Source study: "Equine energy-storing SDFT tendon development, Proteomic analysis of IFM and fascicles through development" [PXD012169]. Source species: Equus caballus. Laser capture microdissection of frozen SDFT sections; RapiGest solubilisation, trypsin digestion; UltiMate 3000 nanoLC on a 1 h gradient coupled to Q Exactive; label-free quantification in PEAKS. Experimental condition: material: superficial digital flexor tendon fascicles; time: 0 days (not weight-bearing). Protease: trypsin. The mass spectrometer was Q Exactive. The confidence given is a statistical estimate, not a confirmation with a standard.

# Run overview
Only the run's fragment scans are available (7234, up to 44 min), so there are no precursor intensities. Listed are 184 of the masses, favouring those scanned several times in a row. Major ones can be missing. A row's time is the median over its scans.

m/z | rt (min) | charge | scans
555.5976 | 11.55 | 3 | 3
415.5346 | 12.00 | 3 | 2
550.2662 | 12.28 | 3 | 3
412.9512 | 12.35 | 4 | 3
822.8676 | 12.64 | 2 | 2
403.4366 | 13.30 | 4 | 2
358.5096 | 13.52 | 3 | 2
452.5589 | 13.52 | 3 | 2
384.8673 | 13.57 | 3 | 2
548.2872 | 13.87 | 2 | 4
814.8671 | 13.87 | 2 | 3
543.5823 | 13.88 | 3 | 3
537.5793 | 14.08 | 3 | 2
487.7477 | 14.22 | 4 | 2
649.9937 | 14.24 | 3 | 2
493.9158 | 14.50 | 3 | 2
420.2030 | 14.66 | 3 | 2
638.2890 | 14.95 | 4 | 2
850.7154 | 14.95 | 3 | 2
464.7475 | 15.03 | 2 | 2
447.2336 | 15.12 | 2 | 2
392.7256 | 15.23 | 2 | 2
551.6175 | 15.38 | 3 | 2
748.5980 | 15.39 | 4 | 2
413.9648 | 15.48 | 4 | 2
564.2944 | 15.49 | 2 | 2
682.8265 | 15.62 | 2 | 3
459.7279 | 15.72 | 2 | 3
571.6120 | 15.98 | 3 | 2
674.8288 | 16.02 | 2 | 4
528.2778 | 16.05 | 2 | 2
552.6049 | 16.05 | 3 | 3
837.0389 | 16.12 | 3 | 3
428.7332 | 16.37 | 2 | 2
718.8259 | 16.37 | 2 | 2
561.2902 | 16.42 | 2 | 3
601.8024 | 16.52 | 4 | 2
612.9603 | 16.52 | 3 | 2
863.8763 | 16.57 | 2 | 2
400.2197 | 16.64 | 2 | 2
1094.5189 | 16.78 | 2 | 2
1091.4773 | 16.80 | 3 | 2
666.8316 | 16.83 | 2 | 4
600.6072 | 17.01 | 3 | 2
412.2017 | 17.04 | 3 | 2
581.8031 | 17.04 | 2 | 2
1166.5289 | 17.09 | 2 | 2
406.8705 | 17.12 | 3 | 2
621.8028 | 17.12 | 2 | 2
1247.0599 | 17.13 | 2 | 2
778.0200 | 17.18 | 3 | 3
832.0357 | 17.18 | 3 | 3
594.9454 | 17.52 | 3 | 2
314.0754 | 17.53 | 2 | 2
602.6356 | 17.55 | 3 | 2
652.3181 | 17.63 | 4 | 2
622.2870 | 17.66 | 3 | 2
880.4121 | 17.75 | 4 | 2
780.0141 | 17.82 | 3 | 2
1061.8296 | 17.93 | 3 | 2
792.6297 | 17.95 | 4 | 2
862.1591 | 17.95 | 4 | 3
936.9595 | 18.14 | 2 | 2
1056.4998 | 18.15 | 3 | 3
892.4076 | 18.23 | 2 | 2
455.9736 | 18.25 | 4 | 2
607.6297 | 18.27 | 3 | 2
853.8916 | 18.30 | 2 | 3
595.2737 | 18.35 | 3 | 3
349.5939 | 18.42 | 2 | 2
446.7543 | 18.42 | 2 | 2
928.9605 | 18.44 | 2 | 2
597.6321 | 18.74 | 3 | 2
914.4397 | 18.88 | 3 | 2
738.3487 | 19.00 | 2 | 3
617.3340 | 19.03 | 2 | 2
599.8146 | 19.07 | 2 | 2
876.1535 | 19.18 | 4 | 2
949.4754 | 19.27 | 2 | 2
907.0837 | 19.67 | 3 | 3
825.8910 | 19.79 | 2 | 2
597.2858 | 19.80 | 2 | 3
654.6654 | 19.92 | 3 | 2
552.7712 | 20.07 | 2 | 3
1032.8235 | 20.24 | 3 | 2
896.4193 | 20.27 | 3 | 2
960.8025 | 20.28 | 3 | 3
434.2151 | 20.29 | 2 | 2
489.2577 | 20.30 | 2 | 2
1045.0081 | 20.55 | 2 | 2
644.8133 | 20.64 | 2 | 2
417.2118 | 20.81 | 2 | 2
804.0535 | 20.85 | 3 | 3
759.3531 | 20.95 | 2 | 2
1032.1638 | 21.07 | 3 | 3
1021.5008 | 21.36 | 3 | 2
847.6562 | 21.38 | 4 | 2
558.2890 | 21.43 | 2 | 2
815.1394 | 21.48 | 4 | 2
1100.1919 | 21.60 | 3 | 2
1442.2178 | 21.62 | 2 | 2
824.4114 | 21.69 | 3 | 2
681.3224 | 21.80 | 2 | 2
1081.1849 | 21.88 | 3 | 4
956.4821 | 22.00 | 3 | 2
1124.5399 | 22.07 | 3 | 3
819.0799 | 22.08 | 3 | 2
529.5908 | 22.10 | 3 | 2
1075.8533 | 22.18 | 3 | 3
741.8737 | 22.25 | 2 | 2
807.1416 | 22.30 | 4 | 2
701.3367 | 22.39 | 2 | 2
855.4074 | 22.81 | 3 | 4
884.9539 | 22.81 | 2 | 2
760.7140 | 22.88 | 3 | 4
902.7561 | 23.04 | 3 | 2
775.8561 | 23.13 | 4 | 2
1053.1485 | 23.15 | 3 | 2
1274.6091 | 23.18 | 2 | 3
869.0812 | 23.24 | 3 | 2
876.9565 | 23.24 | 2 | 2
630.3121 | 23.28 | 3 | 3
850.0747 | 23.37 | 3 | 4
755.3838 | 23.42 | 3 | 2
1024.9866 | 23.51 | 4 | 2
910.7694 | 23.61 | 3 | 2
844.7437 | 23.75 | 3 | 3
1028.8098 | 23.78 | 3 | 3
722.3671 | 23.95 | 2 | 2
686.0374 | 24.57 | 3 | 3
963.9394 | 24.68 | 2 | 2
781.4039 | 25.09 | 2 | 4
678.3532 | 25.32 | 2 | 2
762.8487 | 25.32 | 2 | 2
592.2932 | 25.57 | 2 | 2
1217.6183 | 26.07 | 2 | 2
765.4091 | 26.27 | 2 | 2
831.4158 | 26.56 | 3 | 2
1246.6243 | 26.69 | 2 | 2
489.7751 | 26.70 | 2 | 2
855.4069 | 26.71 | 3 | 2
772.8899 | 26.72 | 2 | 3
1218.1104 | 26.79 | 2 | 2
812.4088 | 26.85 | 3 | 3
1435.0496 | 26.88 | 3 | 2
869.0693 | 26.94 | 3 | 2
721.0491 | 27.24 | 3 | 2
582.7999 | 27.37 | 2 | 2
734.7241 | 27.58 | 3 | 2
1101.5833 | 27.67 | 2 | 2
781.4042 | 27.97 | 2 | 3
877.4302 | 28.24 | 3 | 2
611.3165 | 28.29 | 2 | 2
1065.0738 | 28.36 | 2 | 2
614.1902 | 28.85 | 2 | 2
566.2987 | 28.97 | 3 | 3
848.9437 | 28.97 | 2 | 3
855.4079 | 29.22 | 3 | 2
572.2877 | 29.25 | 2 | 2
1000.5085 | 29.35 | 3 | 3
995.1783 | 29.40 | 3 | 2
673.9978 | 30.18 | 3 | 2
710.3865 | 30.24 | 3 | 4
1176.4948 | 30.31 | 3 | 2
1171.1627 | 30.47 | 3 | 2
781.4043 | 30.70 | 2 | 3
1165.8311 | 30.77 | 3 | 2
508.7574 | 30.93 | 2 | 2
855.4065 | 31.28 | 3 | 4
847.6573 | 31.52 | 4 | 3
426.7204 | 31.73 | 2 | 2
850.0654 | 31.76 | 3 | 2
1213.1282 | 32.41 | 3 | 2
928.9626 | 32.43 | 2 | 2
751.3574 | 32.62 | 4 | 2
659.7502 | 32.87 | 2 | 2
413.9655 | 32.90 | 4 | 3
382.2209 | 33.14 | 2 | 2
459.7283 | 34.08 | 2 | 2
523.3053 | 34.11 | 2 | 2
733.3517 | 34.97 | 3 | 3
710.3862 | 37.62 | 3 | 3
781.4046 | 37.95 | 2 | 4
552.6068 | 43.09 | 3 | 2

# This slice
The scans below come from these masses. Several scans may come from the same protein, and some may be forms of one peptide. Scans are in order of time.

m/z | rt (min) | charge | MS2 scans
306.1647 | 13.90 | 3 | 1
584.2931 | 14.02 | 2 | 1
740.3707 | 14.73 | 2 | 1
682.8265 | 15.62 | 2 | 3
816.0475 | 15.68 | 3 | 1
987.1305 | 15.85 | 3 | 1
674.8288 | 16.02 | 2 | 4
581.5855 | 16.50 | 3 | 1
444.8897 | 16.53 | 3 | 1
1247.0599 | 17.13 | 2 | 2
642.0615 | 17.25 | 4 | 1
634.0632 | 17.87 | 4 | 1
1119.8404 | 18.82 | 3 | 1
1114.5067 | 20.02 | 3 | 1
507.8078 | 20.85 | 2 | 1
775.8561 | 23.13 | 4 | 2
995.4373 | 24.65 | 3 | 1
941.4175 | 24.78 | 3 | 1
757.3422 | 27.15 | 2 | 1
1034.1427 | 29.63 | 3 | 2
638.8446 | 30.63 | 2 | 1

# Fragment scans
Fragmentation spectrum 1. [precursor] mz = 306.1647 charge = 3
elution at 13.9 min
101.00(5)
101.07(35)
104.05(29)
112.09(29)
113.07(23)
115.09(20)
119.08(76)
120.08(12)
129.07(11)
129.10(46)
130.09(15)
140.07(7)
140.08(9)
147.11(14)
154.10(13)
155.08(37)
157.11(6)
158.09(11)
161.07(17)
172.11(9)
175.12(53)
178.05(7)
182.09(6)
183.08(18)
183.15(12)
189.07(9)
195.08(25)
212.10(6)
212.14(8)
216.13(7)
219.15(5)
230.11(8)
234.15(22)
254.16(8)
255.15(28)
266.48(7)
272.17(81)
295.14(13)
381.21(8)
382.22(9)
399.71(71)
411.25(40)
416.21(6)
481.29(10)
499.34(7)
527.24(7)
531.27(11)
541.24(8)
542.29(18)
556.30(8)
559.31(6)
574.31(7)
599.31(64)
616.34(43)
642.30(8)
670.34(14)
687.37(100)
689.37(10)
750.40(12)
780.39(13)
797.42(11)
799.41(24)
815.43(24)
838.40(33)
Assignment: TQAGMRPR (0.99)
Ion assignments: 175.12 (y1), 272.17 (y2), 559.31 (y4), 616.34 (y5), 687.37 (y6), 815.43 (y7), 230.11 (b2), 157.11 (y1-H2O), 158.09 (y1-NH3), 254.16 (y2-H2O), 255.15 (y2-NH3), 411.25 (y3-NH3), 542.29 (y4-NH3), 599.31 (y5-NH3), 670.34 (y6-NH3), 399.71 (y7-NH3^2), 212.10 (b2-H2O), 129.07 (AG internal), 161.07 (GM-CO internal), 189.07 (GM internal), 416.21 (AGMR internal), 101.07 (Q immonium), 104.05 (M immonium), 112.09 (R-NH3 immonium)

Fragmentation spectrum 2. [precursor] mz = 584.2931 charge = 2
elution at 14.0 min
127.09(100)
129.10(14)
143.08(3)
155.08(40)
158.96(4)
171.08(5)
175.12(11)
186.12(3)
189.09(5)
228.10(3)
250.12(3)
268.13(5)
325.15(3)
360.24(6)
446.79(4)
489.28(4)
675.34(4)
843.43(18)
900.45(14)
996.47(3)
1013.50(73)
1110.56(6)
Assignment: GPP[Oxidation]GEAGPKGER (0.90)
Ion assignments: 175.12 (y1), 489.28 (y4), 843.43 (y8), 900.45 (y9), 1013.50 (y10), 1110.56 (y11), 155.08 (b2), 268.13 (b3), 325.15 (b4), 996.47 (y10-NH3), 250.12 (b3-H2O), 127.09 (a2), 143.08 (P[Oxidation]G-CO internal), 171.08 (P[Oxidation]G internal), 186.12 (KG internal)

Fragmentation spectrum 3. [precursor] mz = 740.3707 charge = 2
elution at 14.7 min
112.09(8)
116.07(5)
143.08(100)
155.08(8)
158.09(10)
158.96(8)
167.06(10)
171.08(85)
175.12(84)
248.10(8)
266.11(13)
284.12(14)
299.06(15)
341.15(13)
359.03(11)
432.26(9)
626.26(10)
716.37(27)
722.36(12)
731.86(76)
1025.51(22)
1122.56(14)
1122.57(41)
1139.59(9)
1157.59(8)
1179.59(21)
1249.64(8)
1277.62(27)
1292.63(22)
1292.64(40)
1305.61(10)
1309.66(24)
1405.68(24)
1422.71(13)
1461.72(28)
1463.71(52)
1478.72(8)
Assignment: GP[Oxidation]P[Oxidation]GPP[Oxidation]GRP[Oxidation]GNSGIR (0.75)
Ion assignments: 175.12 (y1), 432.26 (y4), 716.37 (y7), 1139.59 (y11), 1309.66 (y13), 1422.71 (y14), 171.08 (b2), 284.12 (b3), 341.15 (b4), 1305.61 (b14), 158.09 (y1-NH3), 1025.51 (y10-NH3), 1122.57 (y11-NH3), 1179.59 (y12-NH3), 1292.63 (y13-NH3), 1405.68 (y14-NH3), 266.11 (b3-H2O), 143.08 (a2), 1277.62 (a14), 731.86 (p-NH3^2), 155.08 (GP internal), 112.09 (R-NH3 immonium)

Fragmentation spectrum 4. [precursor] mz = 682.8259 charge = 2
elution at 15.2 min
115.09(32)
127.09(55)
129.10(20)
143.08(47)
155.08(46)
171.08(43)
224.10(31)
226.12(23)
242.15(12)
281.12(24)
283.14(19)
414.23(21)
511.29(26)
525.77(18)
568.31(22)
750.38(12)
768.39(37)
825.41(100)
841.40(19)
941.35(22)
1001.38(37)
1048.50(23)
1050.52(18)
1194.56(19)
Assignment: GP[Oxidation]SGPQGP[Oxidation]SGPP[Oxidation]GPK (0.45); else GP[Oxidation]SGPQGP[Oxidation]SGPPGP[Oxidation]K (0.25)
Localization is not certain.
Ion assignments (top candidate): 414.23 (y4), 511.29 (y5), 568.31 (y6), 768.39 (y8), 825.41 (y9), 1050.52 (y11), 525.77 (y11^2), 171.08 (b2), 129.10 (y1-H2O), 750.38 (y8-H2O), 143.08 (a2), 127.09 (GP-CO internal), 155.08 (GP internal), 226.12 (PQ internal), 283.14 (GPQ internal)

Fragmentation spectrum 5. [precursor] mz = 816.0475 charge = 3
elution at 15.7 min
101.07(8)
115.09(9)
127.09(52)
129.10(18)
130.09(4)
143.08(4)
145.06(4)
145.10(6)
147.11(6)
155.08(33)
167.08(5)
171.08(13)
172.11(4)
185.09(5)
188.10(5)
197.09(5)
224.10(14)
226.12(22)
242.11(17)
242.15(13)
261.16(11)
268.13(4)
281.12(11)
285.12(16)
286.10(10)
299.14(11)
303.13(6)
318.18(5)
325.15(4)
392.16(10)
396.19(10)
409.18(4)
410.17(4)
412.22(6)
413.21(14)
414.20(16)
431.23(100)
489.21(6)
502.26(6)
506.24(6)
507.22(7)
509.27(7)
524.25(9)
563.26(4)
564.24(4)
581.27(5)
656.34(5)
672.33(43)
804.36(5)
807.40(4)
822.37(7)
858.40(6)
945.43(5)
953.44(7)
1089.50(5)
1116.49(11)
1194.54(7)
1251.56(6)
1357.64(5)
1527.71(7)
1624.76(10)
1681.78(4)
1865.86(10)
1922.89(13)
Assignment: GPSGPQGPSGPP[Oxidation]GP[Oxidation]KGNSGEP[Oxidation]GAP[Oxidation]GNK (0.70)
Ion assignments: 147.11 (y1), 261.16 (y2), 318.18 (y3), 431.23 (y4), 502.26 (y5), 672.33 (y7), 858.40 (y9), 945.43 (y10), 1116.49 (y12), 1357.64 (y14), 1527.71 (y16), 1624.76 (y17), 1681.78 (y18), 1865.86 (y20), 1922.89 (y21), 155.08 (b2), 242.11 (b3), 299.14 (b4), 396.19 (b5), 524.25 (b6), 581.27 (b7), 822.37 (b10), 1089.50 (b13), 129.10 (y1-H2O), 130.09 (y1-NH3), 413.21 (y4-H2O), 414.20 (y4-NH3), 953.44 (y21-NH3^2), 224.10 (b3-H2O), 281.12 (b4-H2O), 506.24 (b6-H2O), 507.22 (b6-NH3), 563.26 (b7-H2O), 564.24 (b7-NH3), 804.36 (b10-H2O), 127.09 (a2), 143.08 (P[Oxidation]G-CO internal), 145.06 (SG internal), 167.08 (PS-H2O internal), 171.08 (P[Oxidation]G internal), 185.09 (PS internal), 226.12 (PQ internal), 242.15 (P[Oxidation]K internal), 268.13 (GPP[Oxidation] internal), 285.12 (P[Oxidation]GN internal), 325.15 (GPP[Oxidation]G internal), 412.22 (P[Oxidation]GP[Oxidation]K internal), 509.27 (PP[Oxidation]GP[Oxidation]K internal), 101.07 (Q immonium)

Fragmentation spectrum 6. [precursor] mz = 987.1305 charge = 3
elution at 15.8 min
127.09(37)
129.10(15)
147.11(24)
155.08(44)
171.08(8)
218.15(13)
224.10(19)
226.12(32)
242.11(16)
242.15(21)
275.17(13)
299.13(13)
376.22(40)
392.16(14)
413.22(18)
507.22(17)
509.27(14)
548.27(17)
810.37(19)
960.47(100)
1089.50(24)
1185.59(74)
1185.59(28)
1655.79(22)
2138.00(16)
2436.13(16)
Assignment: GPSGPQGPSGPP[Oxidation]GP[Oxidation]KGNSGEPGAP[Oxidation]GNKGDTGAK (0.20); else GPSGPQGPSGP[Oxidation]P[Oxidation]GPKGNSGEPGAP[Oxidation]GNKGDTGAK (0.05); else GPSGPQGP[Oxidation]SGPP[Oxidation]GPKGNSGEPGAP[Oxidation]GNKGDTGAK (0.05)
Localization is not certain.
Ion assignments (top candidate): 147.11 (y1), 218.15 (y2), 275.17 (y3), 376.22 (y4), 548.27 (y6), 960.47 (y10), 1185.59 (y13), 2138.00 (y23), 2436.13 (y27), 155.08 (b2), 242.11 (b3), 299.13 (b4), 1089.50 (b13), 129.10 (y1-H2O), 224.10 (b3-H2O), 507.22 (b6-NH3), 127.09 (a2), 171.08 (P[Oxidation]G internal), 226.12 (PQ internal), 242.15 (P[Oxidation]K internal), 413.22 (P[Oxidation]KGN internal), 509.27 (PP[Oxidation]GP[Oxidation]K internal)

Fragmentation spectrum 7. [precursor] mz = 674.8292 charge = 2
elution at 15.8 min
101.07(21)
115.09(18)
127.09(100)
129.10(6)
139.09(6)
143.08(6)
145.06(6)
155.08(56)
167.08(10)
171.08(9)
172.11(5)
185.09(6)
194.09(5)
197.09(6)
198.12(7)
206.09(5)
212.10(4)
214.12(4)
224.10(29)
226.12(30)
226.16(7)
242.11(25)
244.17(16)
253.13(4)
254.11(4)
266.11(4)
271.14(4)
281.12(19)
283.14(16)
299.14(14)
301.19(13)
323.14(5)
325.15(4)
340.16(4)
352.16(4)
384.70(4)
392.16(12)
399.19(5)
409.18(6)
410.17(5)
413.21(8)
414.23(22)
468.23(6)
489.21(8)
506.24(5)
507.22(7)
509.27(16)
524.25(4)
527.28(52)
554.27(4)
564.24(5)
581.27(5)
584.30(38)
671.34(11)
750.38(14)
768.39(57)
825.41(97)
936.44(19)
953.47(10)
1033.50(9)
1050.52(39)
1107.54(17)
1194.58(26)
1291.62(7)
Assignment: GPSGPQGPSGP[Oxidation]P[Oxidation]GPK (0.90)
Ion assignments: 244.17 (y2), 301.19 (y3), 414.23 (y4), 527.28 (y5), 584.30 (y6), 671.34 (y7), 768.39 (y8), 384.70 (y8^2), 825.41 (y9), 953.47 (y10), 1050.52 (y11), 1107.54 (y12), 554.27 (y12^2), 1194.58 (y13), 1291.62 (y14), 155.08 (b2), 242.11 (b3), 299.14 (b4), 524.25 (b6), 581.27 (b7), 129.10 (y1-H2O), 226.16 (y2-H2O), 750.38 (y8-H2O), 936.44 (y10-NH3), 468.23 (y10-H2O^2), 1033.50 (y11-NH3), 224.10 (b3-H2O), 281.12 (b4-H2O), 506.24 (b6-H2O), 507.22 (b6-NH3), 564.24 (b7-NH3), 127.09 (a2), 214.12 (a3), 271.14 (a4), 143.08 (GP[Oxidation]-CO internal), 145.06 (SG internal), 167.08 (PS-H2O internal), 171.08 (GP[Oxidation] internal), 185.09 (PS internal), 198.12 (PQ-CO internal), 226.12 (PQ internal), 283.14 (GPQ internal), 340.16 (GPQG internal), 101.07 (Q immonium)

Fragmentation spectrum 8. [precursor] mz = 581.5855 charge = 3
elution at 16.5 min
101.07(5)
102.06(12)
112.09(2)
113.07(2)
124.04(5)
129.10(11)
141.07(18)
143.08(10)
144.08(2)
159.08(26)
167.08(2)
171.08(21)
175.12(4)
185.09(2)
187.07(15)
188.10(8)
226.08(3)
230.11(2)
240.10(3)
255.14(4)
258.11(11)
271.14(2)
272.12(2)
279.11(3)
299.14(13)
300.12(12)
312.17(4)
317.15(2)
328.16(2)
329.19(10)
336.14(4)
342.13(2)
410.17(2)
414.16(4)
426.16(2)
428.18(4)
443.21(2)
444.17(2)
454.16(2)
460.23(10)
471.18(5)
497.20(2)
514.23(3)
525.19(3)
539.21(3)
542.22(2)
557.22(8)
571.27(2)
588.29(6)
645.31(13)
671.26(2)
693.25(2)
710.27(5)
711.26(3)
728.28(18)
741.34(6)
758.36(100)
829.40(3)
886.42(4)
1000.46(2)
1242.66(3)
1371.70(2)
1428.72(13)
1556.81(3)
Assignment: GEP[Oxidation]GSP[Oxidation]GENGAP[Oxidation]GQMGPR (0.90)
Ion assignments: 175.12 (y1), 329.19 (y3), 460.23 (y4), 588.29 (y5), 645.31 (y6), 758.36 (y7), 829.40 (y8), 886.42 (y9), 1000.46 (y10), 187.07 (b2), 300.12 (b3), 444.17 (b5), 557.22 (b6), 255.14 (y2-NH3), 312.17 (y3-NH3), 443.21 (y4-NH3), 571.27 (y5-NH3), 741.34 (y7-NH3), 426.16 (b5-H2O), 539.21 (b6-H2O), 159.08 (a2), 272.12 (a3), 143.08 (P[Oxidation]G-CO internal), 171.08 (P[Oxidation]G internal), 185.09 (AP[Oxidation] internal), 240.10 (P[Oxidation]GS-H2O internal), 258.11 (P[Oxidation]GS internal), 299.14 (P[Oxidation]GQ internal), 414.16 (P[Oxidation]GEN internal), 428.18 (P[Oxidation]GSP[Oxidation]G internal), 471.18 (P[Oxidation]GENG internal), 542.22 (P[Oxidation]GENGA internal), 101.07 (Q immonium), 102.06 (E immonium), 112.09 (R-NH3 immonium)

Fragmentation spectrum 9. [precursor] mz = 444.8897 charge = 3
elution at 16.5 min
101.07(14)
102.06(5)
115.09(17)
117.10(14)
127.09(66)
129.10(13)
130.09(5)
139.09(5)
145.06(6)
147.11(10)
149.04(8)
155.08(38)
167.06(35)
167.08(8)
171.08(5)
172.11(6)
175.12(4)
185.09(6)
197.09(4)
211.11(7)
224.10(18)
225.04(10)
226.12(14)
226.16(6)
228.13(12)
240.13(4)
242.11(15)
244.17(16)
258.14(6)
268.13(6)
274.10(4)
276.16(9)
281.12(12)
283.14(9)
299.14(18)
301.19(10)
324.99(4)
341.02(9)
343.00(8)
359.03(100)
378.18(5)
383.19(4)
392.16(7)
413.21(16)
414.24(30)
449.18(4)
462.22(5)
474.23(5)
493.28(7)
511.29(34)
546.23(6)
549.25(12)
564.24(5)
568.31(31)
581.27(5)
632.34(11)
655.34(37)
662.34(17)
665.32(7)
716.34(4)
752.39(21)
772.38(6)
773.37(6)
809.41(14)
Relative to scan 7, this peptide measures about 16.00 Da lighter. Recurring here: that scan's b2, b3, b4, b7, y2, y3 and y4. Moved by the same mass: that scan's y5 to 511.29, y6 to 568.31, y7 to 655.34, y8 to 752.39, y9 to 809.41.
Assignment: GPSGPQGPSGPP[Oxidation]GPK (0.75)
Ion assignments: 147.11 (y1), 244.17 (y2), 301.19 (y3), 414.24 (y4), 511.29 (y5), 568.31 (y6), 655.34 (y7), 752.39 (y8), 809.41 (y9), 155.08 (b2), 242.11 (b3), 299.14 (b4), 581.27 (b7), 129.10 (y1-H2O), 130.09 (y1-NH3), 226.16 (y2-H2O), 224.10 (b3-H2O), 281.12 (b4-H2O), 378.18 (b5-H2O), 564.24 (b7-NH3), 127.09 (a2), 145.06 (SG internal), 167.08 (PS-H2O internal), 171.08 (P[Oxidation]G internal), 185.09 (PS internal), 211.11 (PP[Oxidation] internal), 226.12 (PQ internal), 268.13 (GPP[Oxidation] internal), 283.14 (GPQ internal), 101.07 (Q immonium)

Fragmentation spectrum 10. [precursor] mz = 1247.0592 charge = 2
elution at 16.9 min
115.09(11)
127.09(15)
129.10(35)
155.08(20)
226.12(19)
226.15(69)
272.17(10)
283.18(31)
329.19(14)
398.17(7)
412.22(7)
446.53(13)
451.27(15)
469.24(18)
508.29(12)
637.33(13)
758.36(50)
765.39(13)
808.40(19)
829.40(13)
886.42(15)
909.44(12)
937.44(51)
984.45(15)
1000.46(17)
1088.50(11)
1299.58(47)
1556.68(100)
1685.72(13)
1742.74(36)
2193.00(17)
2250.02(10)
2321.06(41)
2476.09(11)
Compared with scan 8, this peptide measures about 750.37 Da heavier. The peaks in common include scan 8's y3, y7, y8, y9 and y10. Moved by the same mass: scan 8's b2 to 937.44 (b11 here).
Assignment: GDAGPAGPKGEP[Oxidation]GSP[Oxidation]GENGAP[Oxidation]GQMGPR (0.70)
Ion assignments: 272.17 (y2), 329.19 (y3), 758.36 (y7), 829.40 (y8), 886.42 (y9), 1000.46 (y10), 1299.58 (y13), 1556.68 (y16), 1685.72 (y17), 1742.74 (y18), 984.45 (y20^2), 2193.00 (y23), 2250.02 (y24), 2321.06 (y25), 398.17 (b5), 808.40 (b10), 937.44 (b11), 1088.50 (y23-NH3^2), 909.44 (a11), 127.09 (GP-CO internal), 155.08 (GP internal), 226.12 (AGP internal), 226.15 (PK internal), 283.18 (GPK internal), 412.22 (PKGE internal), 451.27 (PAGPK internal), 508.29 (PAGPKG internal)

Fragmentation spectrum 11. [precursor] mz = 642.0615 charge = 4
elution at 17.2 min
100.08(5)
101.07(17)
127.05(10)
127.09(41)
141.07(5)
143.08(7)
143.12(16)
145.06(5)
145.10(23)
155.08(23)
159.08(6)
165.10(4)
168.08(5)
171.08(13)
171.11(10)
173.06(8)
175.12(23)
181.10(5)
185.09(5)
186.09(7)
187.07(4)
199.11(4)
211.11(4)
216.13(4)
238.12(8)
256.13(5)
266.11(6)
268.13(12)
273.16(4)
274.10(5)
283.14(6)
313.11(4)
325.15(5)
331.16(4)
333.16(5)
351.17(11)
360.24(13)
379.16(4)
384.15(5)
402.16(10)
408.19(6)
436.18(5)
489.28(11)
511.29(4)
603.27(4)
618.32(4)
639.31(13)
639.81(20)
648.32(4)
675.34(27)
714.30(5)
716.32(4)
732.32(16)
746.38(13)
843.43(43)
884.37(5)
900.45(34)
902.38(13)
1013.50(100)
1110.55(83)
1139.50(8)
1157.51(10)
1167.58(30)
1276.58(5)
Assignment: none found

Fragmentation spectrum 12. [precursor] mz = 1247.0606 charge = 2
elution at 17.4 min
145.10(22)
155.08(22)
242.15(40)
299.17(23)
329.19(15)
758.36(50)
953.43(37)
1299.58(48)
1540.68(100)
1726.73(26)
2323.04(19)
Assignment: GDAGPAGP[Oxidation]KGEPGSP[Oxidation]GENGAP[Oxidation]GQMGPR (0.20); else GDAGP[Oxidation]AGPKGEPGSP[Oxidation]GENGAP[Oxidation]GQMGPR (0.20)
Localization is not certain.
Ion assignments (top candidate): 329.19 (y3), 758.36 (y7), 1299.58 (y13), 1540.68 (y16), 1726.73 (y18), 953.43 (b11), 155.08 (GP internal), 242.15 (P[Oxidation]K internal), 299.17 (GP[Oxidation]K internal)

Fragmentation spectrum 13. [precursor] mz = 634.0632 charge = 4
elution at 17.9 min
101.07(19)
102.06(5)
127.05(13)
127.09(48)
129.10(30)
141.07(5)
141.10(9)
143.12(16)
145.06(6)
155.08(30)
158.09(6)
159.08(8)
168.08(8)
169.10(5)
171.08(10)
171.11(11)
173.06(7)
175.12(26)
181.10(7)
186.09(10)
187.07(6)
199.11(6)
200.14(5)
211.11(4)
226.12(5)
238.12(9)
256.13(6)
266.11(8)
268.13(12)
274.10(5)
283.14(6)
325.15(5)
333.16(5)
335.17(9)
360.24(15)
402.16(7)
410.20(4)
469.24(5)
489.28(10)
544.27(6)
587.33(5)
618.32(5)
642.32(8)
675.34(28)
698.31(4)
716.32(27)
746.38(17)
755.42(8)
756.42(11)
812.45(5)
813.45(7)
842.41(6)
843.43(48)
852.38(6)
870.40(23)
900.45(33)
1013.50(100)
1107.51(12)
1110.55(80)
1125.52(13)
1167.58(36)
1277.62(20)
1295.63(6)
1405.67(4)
Assignment: GDTGAKGEPGPTGIQGPP[Oxidation]GPAGEEGKR (0.75)
Ion assignments: 175.12 (y1), 360.24 (y3), 489.28 (y4), 618.32 (y5), 675.34 (y6), 746.38 (y7), 843.43 (y8), 900.45 (y9), 1013.50 (y10), 1110.55 (y11), 1167.58 (y12), 1295.63 (y13), 173.06 (b2), 274.10 (b3), 402.16 (b5), 716.32 (b8), 870.40 (b10), 1125.52 (b13), 158.09 (y1-NH3), 1277.62 (y13-H2O), 698.31 (b8-H2O), 852.38 (b10-H2O), 1107.51 (b13-H2O), 1405.67 (b16-H2O), 145.06 (a2), 127.09 (PG-CO internal), 141.07 (TG-H2O internal), 141.10 (PA-CO internal), 143.12 (GI-CO internal), 155.08 (PG internal), 159.08 (TG internal), 169.10 (PA internal), 171.08 (P[Oxidation]G internal), 171.11 (GI internal), 181.10 (PT-H2O internal), 186.09 (QG internal), 187.07 (GE internal), 199.11 (PT internal), 200.14 (AK internal), 211.11 (PP[Oxidation] internal), 226.12 (GPA internal), 238.12 (GPT-H2O internal), 256.13 (GPT internal), 268.13 (GPP[Oxidation] internal), 283.14 (QGP internal), 325.15 (GPP[Oxidation]G internal), 410.20 (PGPTG internal), 101.07 (Q immonium), 102.06 (E immonium)

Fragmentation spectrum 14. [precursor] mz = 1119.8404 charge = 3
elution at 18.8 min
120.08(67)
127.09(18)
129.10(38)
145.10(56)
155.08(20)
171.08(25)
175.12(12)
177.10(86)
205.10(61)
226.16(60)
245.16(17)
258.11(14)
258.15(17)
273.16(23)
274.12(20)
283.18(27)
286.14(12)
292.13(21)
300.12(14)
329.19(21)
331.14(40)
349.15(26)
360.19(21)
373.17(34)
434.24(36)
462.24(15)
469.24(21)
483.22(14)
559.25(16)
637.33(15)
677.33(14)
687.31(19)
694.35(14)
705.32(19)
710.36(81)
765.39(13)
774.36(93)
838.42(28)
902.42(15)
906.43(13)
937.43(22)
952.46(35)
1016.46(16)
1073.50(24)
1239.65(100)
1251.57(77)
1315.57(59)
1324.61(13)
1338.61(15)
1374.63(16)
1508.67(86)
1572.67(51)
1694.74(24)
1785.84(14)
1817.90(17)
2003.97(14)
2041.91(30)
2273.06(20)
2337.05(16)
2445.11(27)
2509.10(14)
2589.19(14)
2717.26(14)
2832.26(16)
Assignment: GFSGLDGAKGDAGP[Oxidation]AGPKGEP[Oxidation]GSP[Oxidation]GENGAP[Oxidation]GQM[Oxidation]GPR (0.25)
Ion assignments: 175.12 (y1), 329.19 (y3), 774.36 (y7), 902.42 (y9), 1016.46 (y10), 1315.57 (y13), 1572.67 (y16), 205.10 (b2), 292.13 (b3), 349.15 (b4), 462.24 (b5), 705.32 (b8), 1374.63 (b16), 1785.84 (b20), 710.36 (y7-CH4SO), 838.42 (y9-CH4SO), 952.46 (y10-CH4SO), 1251.57 (y13-CH4SO), 1338.61 (y14-CH4SO), 1508.67 (y16-CH4SO), 1694.74 (y18-CH4SO), 2589.19 (y28-CH4SO), 2717.26 (y30-CH4SO), 274.12 (b3-H2O), 331.14 (b4-H2O), 559.25 (b6-H2O), 687.31 (b8-H2O), 177.10 (a2), 434.24 (a5), 677.33 (a8), 258.11 (P[Oxidation]GS internal), 258.15 (SGL internal), 283.18 (GPK internal), 286.14 (GLD internal), 300.12 (GEP[Oxidation] internal), 373.17 (SGLD internal), 120.08 (F immonium)

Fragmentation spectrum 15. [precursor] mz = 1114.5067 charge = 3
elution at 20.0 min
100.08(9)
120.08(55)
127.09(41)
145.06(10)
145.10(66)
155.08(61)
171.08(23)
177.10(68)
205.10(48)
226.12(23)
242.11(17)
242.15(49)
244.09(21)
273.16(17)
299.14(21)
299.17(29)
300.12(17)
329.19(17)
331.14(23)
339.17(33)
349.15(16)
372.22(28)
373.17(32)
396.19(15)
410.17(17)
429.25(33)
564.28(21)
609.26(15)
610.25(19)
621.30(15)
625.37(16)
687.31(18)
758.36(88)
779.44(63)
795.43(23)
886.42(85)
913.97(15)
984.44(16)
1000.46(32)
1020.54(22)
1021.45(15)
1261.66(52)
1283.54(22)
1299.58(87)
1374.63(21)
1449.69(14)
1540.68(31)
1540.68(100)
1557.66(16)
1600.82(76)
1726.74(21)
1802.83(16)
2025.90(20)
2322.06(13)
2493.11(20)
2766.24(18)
Assignment: unknown

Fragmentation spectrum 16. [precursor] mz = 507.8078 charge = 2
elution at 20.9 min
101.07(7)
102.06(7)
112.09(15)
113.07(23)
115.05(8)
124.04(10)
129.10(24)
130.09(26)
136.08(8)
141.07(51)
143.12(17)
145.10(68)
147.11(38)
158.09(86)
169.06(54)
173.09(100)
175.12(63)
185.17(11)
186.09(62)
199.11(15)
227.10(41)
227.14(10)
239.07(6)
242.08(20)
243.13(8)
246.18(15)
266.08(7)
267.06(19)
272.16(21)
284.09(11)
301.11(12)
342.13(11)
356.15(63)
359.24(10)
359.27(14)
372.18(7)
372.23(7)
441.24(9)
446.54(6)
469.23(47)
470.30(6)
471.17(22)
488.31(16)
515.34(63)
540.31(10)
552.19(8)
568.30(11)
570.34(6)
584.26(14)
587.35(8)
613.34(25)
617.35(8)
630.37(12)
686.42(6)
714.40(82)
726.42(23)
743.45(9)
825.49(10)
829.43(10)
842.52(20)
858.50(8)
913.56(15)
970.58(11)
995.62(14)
Assignment: TAVLDAIRR (0.99)
Ion assignments: 175.12 (y1), 515.34 (y4), 630.37 (y5), 743.45 (y6), 372.23 (y6^2), 842.52 (y7), 913.56 (y8), 173.09 (b2), 272.16 (b3), 158.09 (y1-NH3), 613.34 (y5-NH3), 726.42 (y6-NH3), 825.49 (y7-NH3), 145.10 (a2), 112.09 (R-NH3 immonium)

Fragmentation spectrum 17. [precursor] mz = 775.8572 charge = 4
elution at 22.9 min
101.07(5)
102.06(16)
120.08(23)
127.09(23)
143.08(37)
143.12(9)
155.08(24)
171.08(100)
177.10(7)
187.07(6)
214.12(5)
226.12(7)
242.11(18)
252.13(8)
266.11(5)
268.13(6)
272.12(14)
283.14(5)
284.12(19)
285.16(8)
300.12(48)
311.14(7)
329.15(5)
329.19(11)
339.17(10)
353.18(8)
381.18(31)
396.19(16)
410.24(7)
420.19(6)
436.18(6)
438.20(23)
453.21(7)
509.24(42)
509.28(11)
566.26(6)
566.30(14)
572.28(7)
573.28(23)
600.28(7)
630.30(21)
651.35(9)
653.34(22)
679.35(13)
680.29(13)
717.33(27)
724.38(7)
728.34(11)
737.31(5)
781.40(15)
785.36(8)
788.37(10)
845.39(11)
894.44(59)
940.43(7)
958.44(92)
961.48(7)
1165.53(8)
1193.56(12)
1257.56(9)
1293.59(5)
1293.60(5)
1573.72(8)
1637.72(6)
Assignment: GLP[Oxidation]GPP[Oxidation]GAP[Oxidation]GPQGFQGPPGEP[Oxidation]GEP[Oxidation]GASGPM[Oxidation]GPR (0.30)
Ion assignments: 329.19 (y3), 573.28 (y5), 630.30 (y6), 717.33 (y7), 788.37 (y8), 845.39 (y9), 958.44 (y10), 1257.56 (y13), 1637.72 (y17), 509.28 (y5-CH4SO), 566.30 (y6-CH4SO), 653.34 (y7-CH4SO), 724.38 (y8-CH4SO), 781.40 (y9-CH4SO), 894.44 (y10-CH4SO), 940.43 (y10-H2O), 1193.56 (y13-CH4SO), 1573.72 (y17-CH4SO), 143.12 (a2), 242.11 (P[Oxidation]GA internal), 252.13 (GPP internal), 266.11 (PGE-H2O internal), 268.13 (P[Oxidation]GP internal), 283.14 (GPQ internal), 284.12 (PGE internal), 300.12 (GEP[Oxidation] internal), 329.15 (P[Oxidation]GAS internal), 339.17 (PP[Oxidation]GA internal), 381.18 (P[Oxidation]GPP[Oxidation] internal), 396.19 (P[Oxidation]GPQ internal), 438.20 (P[Oxidation]GPP[Oxidation]G internal), 453.21 (P[Oxidation]GPQG internal), 509.24 (P[Oxidation]GPP[Oxidation]GA internal), 600.28 (P[Oxidation]GPQGF internal), 101.07 (Q immonium), 102.06 (E immonium), 120.08 (F immonium)

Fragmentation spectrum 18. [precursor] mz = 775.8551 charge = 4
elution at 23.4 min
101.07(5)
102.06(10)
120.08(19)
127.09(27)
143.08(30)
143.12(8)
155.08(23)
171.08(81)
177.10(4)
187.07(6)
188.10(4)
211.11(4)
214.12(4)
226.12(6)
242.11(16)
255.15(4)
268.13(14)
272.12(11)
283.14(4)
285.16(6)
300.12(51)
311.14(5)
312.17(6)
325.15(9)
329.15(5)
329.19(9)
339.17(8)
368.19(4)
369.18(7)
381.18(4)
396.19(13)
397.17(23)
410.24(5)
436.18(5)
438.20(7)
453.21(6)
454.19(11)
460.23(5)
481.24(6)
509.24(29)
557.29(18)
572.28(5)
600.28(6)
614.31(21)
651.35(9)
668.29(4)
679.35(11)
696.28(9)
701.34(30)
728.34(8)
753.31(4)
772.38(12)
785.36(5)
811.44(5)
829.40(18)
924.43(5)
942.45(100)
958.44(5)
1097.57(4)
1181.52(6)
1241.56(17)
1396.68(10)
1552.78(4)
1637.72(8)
Assignment: GLP[Oxidation]GPP[Oxidation]GAP[Oxidation]GPQGFQGPP[Oxidation]GEP[Oxidation]GEP[Oxidation]GASGPMGPR (0.25)
Ion assignments: 329.19 (y3), 460.23 (y4), 557.29 (y5), 614.31 (y6), 701.34 (y7), 772.38 (y8), 829.40 (y9), 942.45 (y10), 1241.56 (y13), 1637.72 (y17), 679.35 (b8), 255.15 (y2-NH3), 312.17 (y3-NH3), 924.43 (y10-H2O), 143.12 (a2), 651.35 (a8), 242.11 (P[Oxidation]GA internal), 268.13 (P[Oxidation]GP internal), 283.14 (GPQ internal), 300.12 (P[Oxidation]GE internal), 325.15 (GPP[Oxidation]G internal), 329.15 (P[Oxidation]GAS internal), 339.17 (PP[Oxidation]GA internal), 381.18 (P[Oxidation]GPP[Oxidation] internal), 396.19 (P[Oxidation]GPQ internal), 397.17 (PP[Oxidation]GE internal), 438.20 (P[Oxidation]GPP[Oxidation]G internal), 453.21 (P[Oxidation]GPQG internal), 509.24 (P[Oxidation]GPP[Oxidation]GA internal), 600.28 (P[Oxidation]GPQGF internal), 101.07 (Q immonium), 102.06 (E immonium), 120.08 (F immonium)

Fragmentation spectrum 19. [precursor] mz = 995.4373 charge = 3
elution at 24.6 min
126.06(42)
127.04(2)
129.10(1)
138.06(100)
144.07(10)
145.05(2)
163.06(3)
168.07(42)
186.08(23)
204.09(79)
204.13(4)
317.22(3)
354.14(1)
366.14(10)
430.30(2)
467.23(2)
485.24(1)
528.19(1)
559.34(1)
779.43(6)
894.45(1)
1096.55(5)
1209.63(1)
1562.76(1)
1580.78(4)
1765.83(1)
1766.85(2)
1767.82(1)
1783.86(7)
Assignment: EAGNITTDGYEILGK carrying about 1404 Da of N-glycan of unsettled composition (0.90)
Ion assignments: 204.13 (y2), 317.22 (y3), 430.30 (y4), 559.34 (y5), 779.43 (y7), 894.45 (y8), 1096.55 (y10), 1209.63 (y11), 485.24 (b5), 129.10 (y1-H2O), 354.14 (b4-H2O), 467.23 (b5-H2O), 138.06 (HexNAc fragment oxonium), 144.07 (HexNAc fragment oxonium), 168.07 (HexNAc-2H2O oxonium), 186.08 (HexNAc-H2O oxonium), 204.09 (HexNAc oxonium), 366.14 (HexHexNAc oxonium), 528.19 (Hex2HexNAc oxonium), 1580.78 (Y0), 1783.86 (Y1)

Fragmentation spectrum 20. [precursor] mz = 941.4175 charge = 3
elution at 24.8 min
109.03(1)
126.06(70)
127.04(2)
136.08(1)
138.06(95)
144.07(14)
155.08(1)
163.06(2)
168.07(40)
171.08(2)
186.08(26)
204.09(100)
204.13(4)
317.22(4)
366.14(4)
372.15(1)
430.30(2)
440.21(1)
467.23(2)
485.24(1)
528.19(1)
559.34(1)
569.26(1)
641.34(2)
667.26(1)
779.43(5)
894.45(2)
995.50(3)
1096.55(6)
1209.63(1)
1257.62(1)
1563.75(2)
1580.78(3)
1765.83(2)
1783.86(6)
Assignment: EAGNITTDGYEILGK, glycosylated (about 1241 Da of glycan, composition uncertain) (0.90)
Ion assignments: 204.13 (y2), 317.22 (y3), 430.30 (y4), 559.34 (y5), 779.43 (y7), 894.45 (y8), 995.50 (y9), 1096.55 (y10), 1209.63 (y11), 372.15 (b4), 485.24 (b5), 467.23 (b5-H2O), 569.26 (b6-NH3), 138.06 (HexNAc fragment oxonium), 144.07 (HexNAc fragment oxonium), 168.07 (HexNAc-2H2O oxonium), 186.08 (HexNAc-H2O oxonium), 204.09 (HexNAc oxonium), 366.14 (HexHexNAc oxonium), 528.19 (Hex2HexNAc oxonium), 1580.78 (Y0), 1783.86 (Y1), 136.08 (Y immonium)

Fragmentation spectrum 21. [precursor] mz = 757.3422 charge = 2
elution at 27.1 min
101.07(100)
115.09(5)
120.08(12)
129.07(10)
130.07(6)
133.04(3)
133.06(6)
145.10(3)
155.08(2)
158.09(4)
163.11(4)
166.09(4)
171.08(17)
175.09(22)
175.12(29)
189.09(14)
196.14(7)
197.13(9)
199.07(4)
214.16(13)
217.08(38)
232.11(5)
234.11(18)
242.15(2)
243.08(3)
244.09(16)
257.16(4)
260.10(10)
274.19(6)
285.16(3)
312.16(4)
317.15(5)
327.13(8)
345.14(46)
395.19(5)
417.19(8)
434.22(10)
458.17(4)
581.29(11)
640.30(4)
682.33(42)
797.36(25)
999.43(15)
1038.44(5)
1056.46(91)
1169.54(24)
Assignment: TDQIGW[Oxidation]DTFC[Carbamidomethyl]VR (0.90)
Ion assignments: 175.12 (y1), 274.19 (y2), 434.22 (y3), 581.29 (y4), 682.33 (y5), 797.36 (y6), 999.43 (y7), 1056.46 (y8), 1169.54 (y9), 217.08 (b2), 345.14 (b3), 158.09 (y1-NH3), 257.16 (y2-NH3), 417.19 (y3-NH3), 1038.44 (y8-H2O), 640.30 (y10-H2O^2), 199.07 (b2-H2O), 327.13 (b3-H2O), 189.09 (a2), 317.15 (a3), 214.16 (QI-CO internal), 232.11 (GW[Oxidation]-CO internal), 242.15 (QI internal), 244.09 (DQ internal), 260.10 (GW[Oxidation] internal), 101.07 (Q immonium), 120.08 (F immonium), 133.04 (C(cam) immonium)

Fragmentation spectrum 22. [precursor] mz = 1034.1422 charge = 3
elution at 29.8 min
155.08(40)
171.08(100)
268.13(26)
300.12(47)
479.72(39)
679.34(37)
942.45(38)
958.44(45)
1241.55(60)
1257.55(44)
Assignment: GLP[Oxidation]GP[Oxidation]PGAP[Oxidation]GPQGFQGPPGEP[Oxidation]GEP[Oxidation]GASGPM[Oxidation]GPR (0.20); else GLP[Oxidation]GP[Oxidation]PGAP[Oxidation]GPQGFQGPP[Oxidation]GEPGEP[Oxidation]GASGPM[Oxidation]GPR (0.05); else GLP[Oxidation]GPP[Oxidation]GAP[Oxidation]GP[Oxidation]QGFQGPPGEPGEP[Oxidation]GASGPM[Oxidation]GPR (0.05)
Localization is not certain.
Ion assignments (top candidate): 958.44 (y10), 479.72 (y10^2), 1257.55 (y13), 679.34 (b8), 268.13 (GP[Oxidation]P internal), 300.12 (GEP[Oxidation] internal)

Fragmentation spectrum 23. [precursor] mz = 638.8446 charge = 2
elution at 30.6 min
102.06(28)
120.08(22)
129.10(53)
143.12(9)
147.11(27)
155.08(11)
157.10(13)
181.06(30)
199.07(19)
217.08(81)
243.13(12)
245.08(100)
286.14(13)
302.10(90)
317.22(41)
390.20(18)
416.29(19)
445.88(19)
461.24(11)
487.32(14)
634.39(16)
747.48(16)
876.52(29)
Assignment: DEGVELFAVGIK (0.99)
Ion assignments: 147.11 (y1), 317.22 (y3), 416.29 (y4), 487.32 (y5), 634.39 (y6), 747.48 (y7), 876.52 (y8), 245.08 (b2), 302.10 (b3), 129.10 (y1-H2O), 217.08 (a2), 157.10 (GV internal), 243.13 (EL internal), 286.14 (EGV internal), 390.20 (ELF internal), 461.24 (ELFA internal), 102.06 (E immonium), 120.08 (F immonium)

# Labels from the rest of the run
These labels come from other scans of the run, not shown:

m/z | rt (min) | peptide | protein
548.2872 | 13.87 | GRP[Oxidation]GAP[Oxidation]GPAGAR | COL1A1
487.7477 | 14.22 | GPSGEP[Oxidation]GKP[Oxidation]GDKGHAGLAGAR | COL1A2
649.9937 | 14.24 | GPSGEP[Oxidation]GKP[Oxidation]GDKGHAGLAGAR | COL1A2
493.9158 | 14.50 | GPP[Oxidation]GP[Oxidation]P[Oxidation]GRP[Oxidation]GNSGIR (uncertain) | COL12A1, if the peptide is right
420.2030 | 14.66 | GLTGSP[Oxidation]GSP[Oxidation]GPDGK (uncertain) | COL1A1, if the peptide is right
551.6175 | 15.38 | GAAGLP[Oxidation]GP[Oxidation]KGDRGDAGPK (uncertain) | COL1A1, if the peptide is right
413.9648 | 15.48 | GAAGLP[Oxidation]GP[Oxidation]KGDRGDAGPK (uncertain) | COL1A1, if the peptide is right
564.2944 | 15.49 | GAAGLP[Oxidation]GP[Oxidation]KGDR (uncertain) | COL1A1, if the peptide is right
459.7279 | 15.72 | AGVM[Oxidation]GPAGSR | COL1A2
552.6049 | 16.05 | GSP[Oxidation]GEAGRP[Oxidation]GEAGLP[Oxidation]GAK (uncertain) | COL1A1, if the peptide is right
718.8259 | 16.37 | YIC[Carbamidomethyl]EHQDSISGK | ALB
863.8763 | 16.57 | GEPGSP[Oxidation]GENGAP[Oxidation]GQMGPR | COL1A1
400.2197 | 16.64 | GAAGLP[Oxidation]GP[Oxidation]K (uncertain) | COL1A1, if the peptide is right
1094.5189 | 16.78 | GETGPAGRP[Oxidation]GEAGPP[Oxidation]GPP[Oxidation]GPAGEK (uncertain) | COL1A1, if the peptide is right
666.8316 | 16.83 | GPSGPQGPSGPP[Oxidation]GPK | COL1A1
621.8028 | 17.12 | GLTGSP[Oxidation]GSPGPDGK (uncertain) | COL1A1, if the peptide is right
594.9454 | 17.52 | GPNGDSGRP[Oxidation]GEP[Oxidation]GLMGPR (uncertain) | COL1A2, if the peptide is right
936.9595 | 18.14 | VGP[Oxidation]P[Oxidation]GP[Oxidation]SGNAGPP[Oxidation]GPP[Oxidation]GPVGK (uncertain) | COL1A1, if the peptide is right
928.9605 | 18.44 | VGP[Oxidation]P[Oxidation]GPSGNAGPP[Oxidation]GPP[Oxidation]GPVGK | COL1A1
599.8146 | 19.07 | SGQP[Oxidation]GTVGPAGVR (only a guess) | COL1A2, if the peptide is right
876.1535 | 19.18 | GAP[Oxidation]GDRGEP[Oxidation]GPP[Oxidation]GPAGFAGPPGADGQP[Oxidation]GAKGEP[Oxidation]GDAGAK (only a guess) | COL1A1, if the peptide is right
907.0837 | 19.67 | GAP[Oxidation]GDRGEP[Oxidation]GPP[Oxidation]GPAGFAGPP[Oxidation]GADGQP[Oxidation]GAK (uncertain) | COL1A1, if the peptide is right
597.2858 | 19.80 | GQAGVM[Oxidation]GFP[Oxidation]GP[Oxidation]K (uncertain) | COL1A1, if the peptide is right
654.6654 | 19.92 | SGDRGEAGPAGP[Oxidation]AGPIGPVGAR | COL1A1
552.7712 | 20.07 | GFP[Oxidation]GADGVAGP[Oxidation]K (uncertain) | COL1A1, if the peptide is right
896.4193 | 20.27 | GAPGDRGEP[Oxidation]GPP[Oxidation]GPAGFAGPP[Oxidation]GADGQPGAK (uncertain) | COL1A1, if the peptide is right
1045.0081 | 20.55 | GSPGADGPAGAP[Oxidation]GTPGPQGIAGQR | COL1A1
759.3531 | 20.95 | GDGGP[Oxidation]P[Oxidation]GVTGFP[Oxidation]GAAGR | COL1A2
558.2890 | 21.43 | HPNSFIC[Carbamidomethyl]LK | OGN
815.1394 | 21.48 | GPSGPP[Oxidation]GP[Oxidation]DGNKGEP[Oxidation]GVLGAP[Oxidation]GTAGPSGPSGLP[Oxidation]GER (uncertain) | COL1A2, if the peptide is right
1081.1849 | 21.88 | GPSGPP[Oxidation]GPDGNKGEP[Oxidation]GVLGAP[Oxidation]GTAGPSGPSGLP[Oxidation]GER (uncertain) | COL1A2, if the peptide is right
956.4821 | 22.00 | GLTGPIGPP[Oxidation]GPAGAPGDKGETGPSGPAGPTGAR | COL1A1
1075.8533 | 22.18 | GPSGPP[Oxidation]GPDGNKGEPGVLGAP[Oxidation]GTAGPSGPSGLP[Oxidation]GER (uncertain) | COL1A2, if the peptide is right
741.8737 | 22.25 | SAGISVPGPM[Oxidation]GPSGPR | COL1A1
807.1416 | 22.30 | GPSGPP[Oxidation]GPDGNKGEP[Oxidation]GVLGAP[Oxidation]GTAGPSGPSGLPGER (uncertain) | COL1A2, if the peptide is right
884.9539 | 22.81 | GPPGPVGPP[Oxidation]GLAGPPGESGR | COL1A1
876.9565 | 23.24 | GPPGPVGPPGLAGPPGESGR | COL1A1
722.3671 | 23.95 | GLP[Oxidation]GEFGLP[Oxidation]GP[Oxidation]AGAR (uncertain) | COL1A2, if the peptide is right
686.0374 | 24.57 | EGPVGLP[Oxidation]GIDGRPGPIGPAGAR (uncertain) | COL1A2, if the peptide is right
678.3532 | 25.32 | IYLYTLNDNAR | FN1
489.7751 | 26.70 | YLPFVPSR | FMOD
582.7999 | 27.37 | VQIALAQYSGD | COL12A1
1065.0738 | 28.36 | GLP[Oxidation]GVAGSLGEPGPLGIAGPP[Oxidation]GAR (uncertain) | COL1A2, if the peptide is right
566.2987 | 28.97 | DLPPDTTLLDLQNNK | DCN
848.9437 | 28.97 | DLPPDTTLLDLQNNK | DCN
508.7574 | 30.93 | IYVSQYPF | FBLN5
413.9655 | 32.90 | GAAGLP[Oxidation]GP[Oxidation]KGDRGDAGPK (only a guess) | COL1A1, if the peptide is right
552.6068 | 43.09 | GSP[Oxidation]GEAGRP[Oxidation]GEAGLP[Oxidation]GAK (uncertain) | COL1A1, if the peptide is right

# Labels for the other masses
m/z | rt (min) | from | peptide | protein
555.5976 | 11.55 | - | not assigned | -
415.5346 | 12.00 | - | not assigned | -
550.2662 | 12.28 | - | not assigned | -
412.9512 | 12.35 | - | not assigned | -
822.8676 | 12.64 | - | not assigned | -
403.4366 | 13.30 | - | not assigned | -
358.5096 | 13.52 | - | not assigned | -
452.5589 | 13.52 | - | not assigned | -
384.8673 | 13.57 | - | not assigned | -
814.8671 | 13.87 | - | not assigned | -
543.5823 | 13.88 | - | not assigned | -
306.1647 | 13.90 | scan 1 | TQAGMRPR | COL12A1
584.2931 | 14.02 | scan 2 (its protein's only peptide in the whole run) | GPP[Oxidation]GEAGPKGER | COL9A1 (rests on one peptide)
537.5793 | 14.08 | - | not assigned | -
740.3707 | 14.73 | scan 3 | GP[Oxidation]P[Oxidation]GPP[Oxidation]GRP[Oxidation]GNSGIR (uncertain) | COL12A1, if the peptide is right
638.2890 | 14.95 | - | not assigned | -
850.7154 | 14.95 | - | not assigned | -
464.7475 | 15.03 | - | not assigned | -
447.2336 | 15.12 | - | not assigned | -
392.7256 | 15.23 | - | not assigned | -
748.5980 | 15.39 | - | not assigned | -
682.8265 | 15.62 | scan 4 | GP[Oxidation]SGPQGP[Oxidation]SGPP[Oxidation]GPK (only a guess) | COL1A1, if the peptide is right
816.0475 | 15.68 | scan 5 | GPSGPQGPSGPP[Oxidation]GP[Oxidation]KGNSGEP[Oxidation]GAP[Oxidation]GNK (uncertain) | COL1A1, if the peptide is right
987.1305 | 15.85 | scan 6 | GPSGPQGPSGPP[Oxidation]GP[Oxidation]KGNSGEPGAP[Oxidation]GNKGDTGAK (only a guess) | COL1A1, if the peptide is right
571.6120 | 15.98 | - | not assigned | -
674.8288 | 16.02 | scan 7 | GPSGPQGPSGP[Oxidation]P[Oxidation]GPK | COL1A1
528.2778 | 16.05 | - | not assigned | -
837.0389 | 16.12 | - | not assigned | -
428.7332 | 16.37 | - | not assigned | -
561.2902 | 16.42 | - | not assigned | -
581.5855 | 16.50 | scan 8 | GEP[Oxidation]GSP[Oxidation]GENGAP[Oxidation]GQMGPR | COL1A1
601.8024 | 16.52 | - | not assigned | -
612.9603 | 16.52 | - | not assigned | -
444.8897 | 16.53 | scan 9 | GPSGPQGPSGPP[Oxidation]GPK (uncertain) | COL1A1, if the peptide is right
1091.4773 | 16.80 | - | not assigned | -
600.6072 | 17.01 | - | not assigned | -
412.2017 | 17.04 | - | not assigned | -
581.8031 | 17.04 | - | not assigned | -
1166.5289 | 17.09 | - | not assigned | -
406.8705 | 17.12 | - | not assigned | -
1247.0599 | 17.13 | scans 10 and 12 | GDAGPAGPKGEP[Oxidation]GSP[Oxidation]GENGAP[Oxidation]GQMGPR (uncertain) | COL1A1, if the peptide is right
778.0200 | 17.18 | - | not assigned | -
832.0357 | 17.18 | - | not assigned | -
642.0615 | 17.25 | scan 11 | not assigned | -
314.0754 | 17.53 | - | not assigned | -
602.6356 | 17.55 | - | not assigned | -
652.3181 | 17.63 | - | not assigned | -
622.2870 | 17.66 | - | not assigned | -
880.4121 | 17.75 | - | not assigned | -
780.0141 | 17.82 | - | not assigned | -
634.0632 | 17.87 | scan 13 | GDTGAKGEPGPTGIQGPP[Oxidation]GPAGEEGKR (uncertain) | COL1A1, if the peptide is right
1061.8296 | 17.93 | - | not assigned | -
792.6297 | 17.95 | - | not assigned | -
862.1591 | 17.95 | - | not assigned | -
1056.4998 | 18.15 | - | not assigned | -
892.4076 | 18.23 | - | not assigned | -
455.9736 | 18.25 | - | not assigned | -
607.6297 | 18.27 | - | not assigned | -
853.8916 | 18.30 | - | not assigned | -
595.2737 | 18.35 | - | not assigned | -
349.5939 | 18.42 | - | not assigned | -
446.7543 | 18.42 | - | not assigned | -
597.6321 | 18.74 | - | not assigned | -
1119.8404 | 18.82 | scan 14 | GFSGLDGAKGDAGP[Oxidation]AGPKGEP[Oxidation]GSP[Oxidation]GENGAP[Oxidation]GQM[Oxidation]GPR (only a guess) | COL1A1, if the peptide is right
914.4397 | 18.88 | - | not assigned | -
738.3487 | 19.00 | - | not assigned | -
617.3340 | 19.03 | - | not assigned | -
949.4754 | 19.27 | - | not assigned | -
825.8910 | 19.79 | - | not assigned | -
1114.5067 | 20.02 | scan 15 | not assigned | -
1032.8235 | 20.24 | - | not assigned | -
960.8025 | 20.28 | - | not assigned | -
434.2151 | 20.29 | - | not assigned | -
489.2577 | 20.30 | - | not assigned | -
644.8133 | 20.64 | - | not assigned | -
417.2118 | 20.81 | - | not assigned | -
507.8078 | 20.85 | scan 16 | TAVLDAIRR | COL6A3
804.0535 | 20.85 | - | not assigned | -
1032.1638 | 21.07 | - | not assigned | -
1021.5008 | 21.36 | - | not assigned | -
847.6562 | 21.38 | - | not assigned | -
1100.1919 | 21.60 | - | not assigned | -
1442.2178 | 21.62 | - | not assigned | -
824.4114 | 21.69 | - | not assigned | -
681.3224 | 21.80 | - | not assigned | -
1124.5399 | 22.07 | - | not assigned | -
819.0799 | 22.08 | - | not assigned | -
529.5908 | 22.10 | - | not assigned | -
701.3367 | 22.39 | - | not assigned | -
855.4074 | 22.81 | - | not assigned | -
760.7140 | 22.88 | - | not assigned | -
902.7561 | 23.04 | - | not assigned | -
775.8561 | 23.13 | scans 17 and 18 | GLP[Oxidation]GPP[Oxidation]GAP[Oxidation]GPQGFQGPPGEP[Oxidation]GEP[Oxidation]GASGPM[Oxidation]GPR (only a guess) | COL1A1, if the peptide is right
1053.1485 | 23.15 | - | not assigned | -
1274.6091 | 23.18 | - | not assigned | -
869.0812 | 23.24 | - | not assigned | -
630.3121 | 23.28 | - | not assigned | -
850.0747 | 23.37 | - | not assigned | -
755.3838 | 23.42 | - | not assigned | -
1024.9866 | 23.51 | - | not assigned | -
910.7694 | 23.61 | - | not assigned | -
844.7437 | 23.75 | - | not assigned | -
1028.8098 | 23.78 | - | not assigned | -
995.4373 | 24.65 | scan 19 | EAGNITTDGYEILGK, glycosylated (about 1404 Da of glycan, composition uncertain) | COL12A1
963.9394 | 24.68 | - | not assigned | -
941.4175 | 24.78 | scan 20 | EAGNITTDGYEILGK, glycosylated (about 1241 Da of glycan, composition uncertain) | COL12A1
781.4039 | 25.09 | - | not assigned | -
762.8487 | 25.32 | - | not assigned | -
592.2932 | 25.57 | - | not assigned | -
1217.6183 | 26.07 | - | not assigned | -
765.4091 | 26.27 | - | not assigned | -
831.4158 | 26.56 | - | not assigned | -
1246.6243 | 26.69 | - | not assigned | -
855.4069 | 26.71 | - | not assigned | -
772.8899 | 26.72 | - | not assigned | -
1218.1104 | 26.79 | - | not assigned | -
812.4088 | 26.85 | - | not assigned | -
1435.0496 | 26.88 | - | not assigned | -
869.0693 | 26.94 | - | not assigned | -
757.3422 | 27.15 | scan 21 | TDQIGW[Oxidation]DTFC[Carbamidomethyl]VR | COL12A1
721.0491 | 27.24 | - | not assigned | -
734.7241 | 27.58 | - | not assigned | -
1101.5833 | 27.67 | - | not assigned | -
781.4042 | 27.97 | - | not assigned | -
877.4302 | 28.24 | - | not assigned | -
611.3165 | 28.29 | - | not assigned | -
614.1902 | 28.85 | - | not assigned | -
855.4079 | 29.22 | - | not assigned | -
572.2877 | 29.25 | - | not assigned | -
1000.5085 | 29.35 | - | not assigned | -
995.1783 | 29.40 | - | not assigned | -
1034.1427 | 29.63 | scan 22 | GLP[Oxidation]GP[Oxidation]PGAP[Oxidation]GPQGFQGPPGEP[Oxidation]GEP[Oxidation]GASGPM[Oxidation]GPR (only a guess) | COL1A1, if the peptide is right
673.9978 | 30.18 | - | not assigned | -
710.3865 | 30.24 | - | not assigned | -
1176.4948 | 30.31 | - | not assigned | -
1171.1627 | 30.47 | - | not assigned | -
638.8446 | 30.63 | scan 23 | DEGVELFAVGIK | COL12A1
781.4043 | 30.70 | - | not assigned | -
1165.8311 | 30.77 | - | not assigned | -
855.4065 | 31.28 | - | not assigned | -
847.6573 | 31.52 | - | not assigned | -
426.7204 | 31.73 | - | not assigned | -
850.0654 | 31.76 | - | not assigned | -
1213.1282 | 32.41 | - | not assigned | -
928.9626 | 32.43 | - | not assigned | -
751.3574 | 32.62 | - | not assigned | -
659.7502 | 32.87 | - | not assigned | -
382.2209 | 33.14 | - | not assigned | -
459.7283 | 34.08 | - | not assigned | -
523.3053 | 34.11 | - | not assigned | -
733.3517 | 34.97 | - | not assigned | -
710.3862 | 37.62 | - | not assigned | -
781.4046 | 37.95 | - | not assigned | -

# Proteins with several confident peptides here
- Scans 1, 19, 20, 21 and 23: 4 peptides of Collagen alpha-1(XII) chain (COL12A1, A0A3Q2HPX3). These scans cover residues 1292-1299, 1325-1336, 2214-2225 and 2678-2692 of its 3120 residues. Scan 3 may belong here too.
- Scans 7 and 8: 2 peptides of Collagen type I alpha 1 chain (COL1A1, A0A9L0RB71). These scans cover residues 278-295 and 407-421 of its 1455 residues. Scans 4, 5, 6, 9, 10, 12, 13, 14, 17, 18 and 22 may belong here too.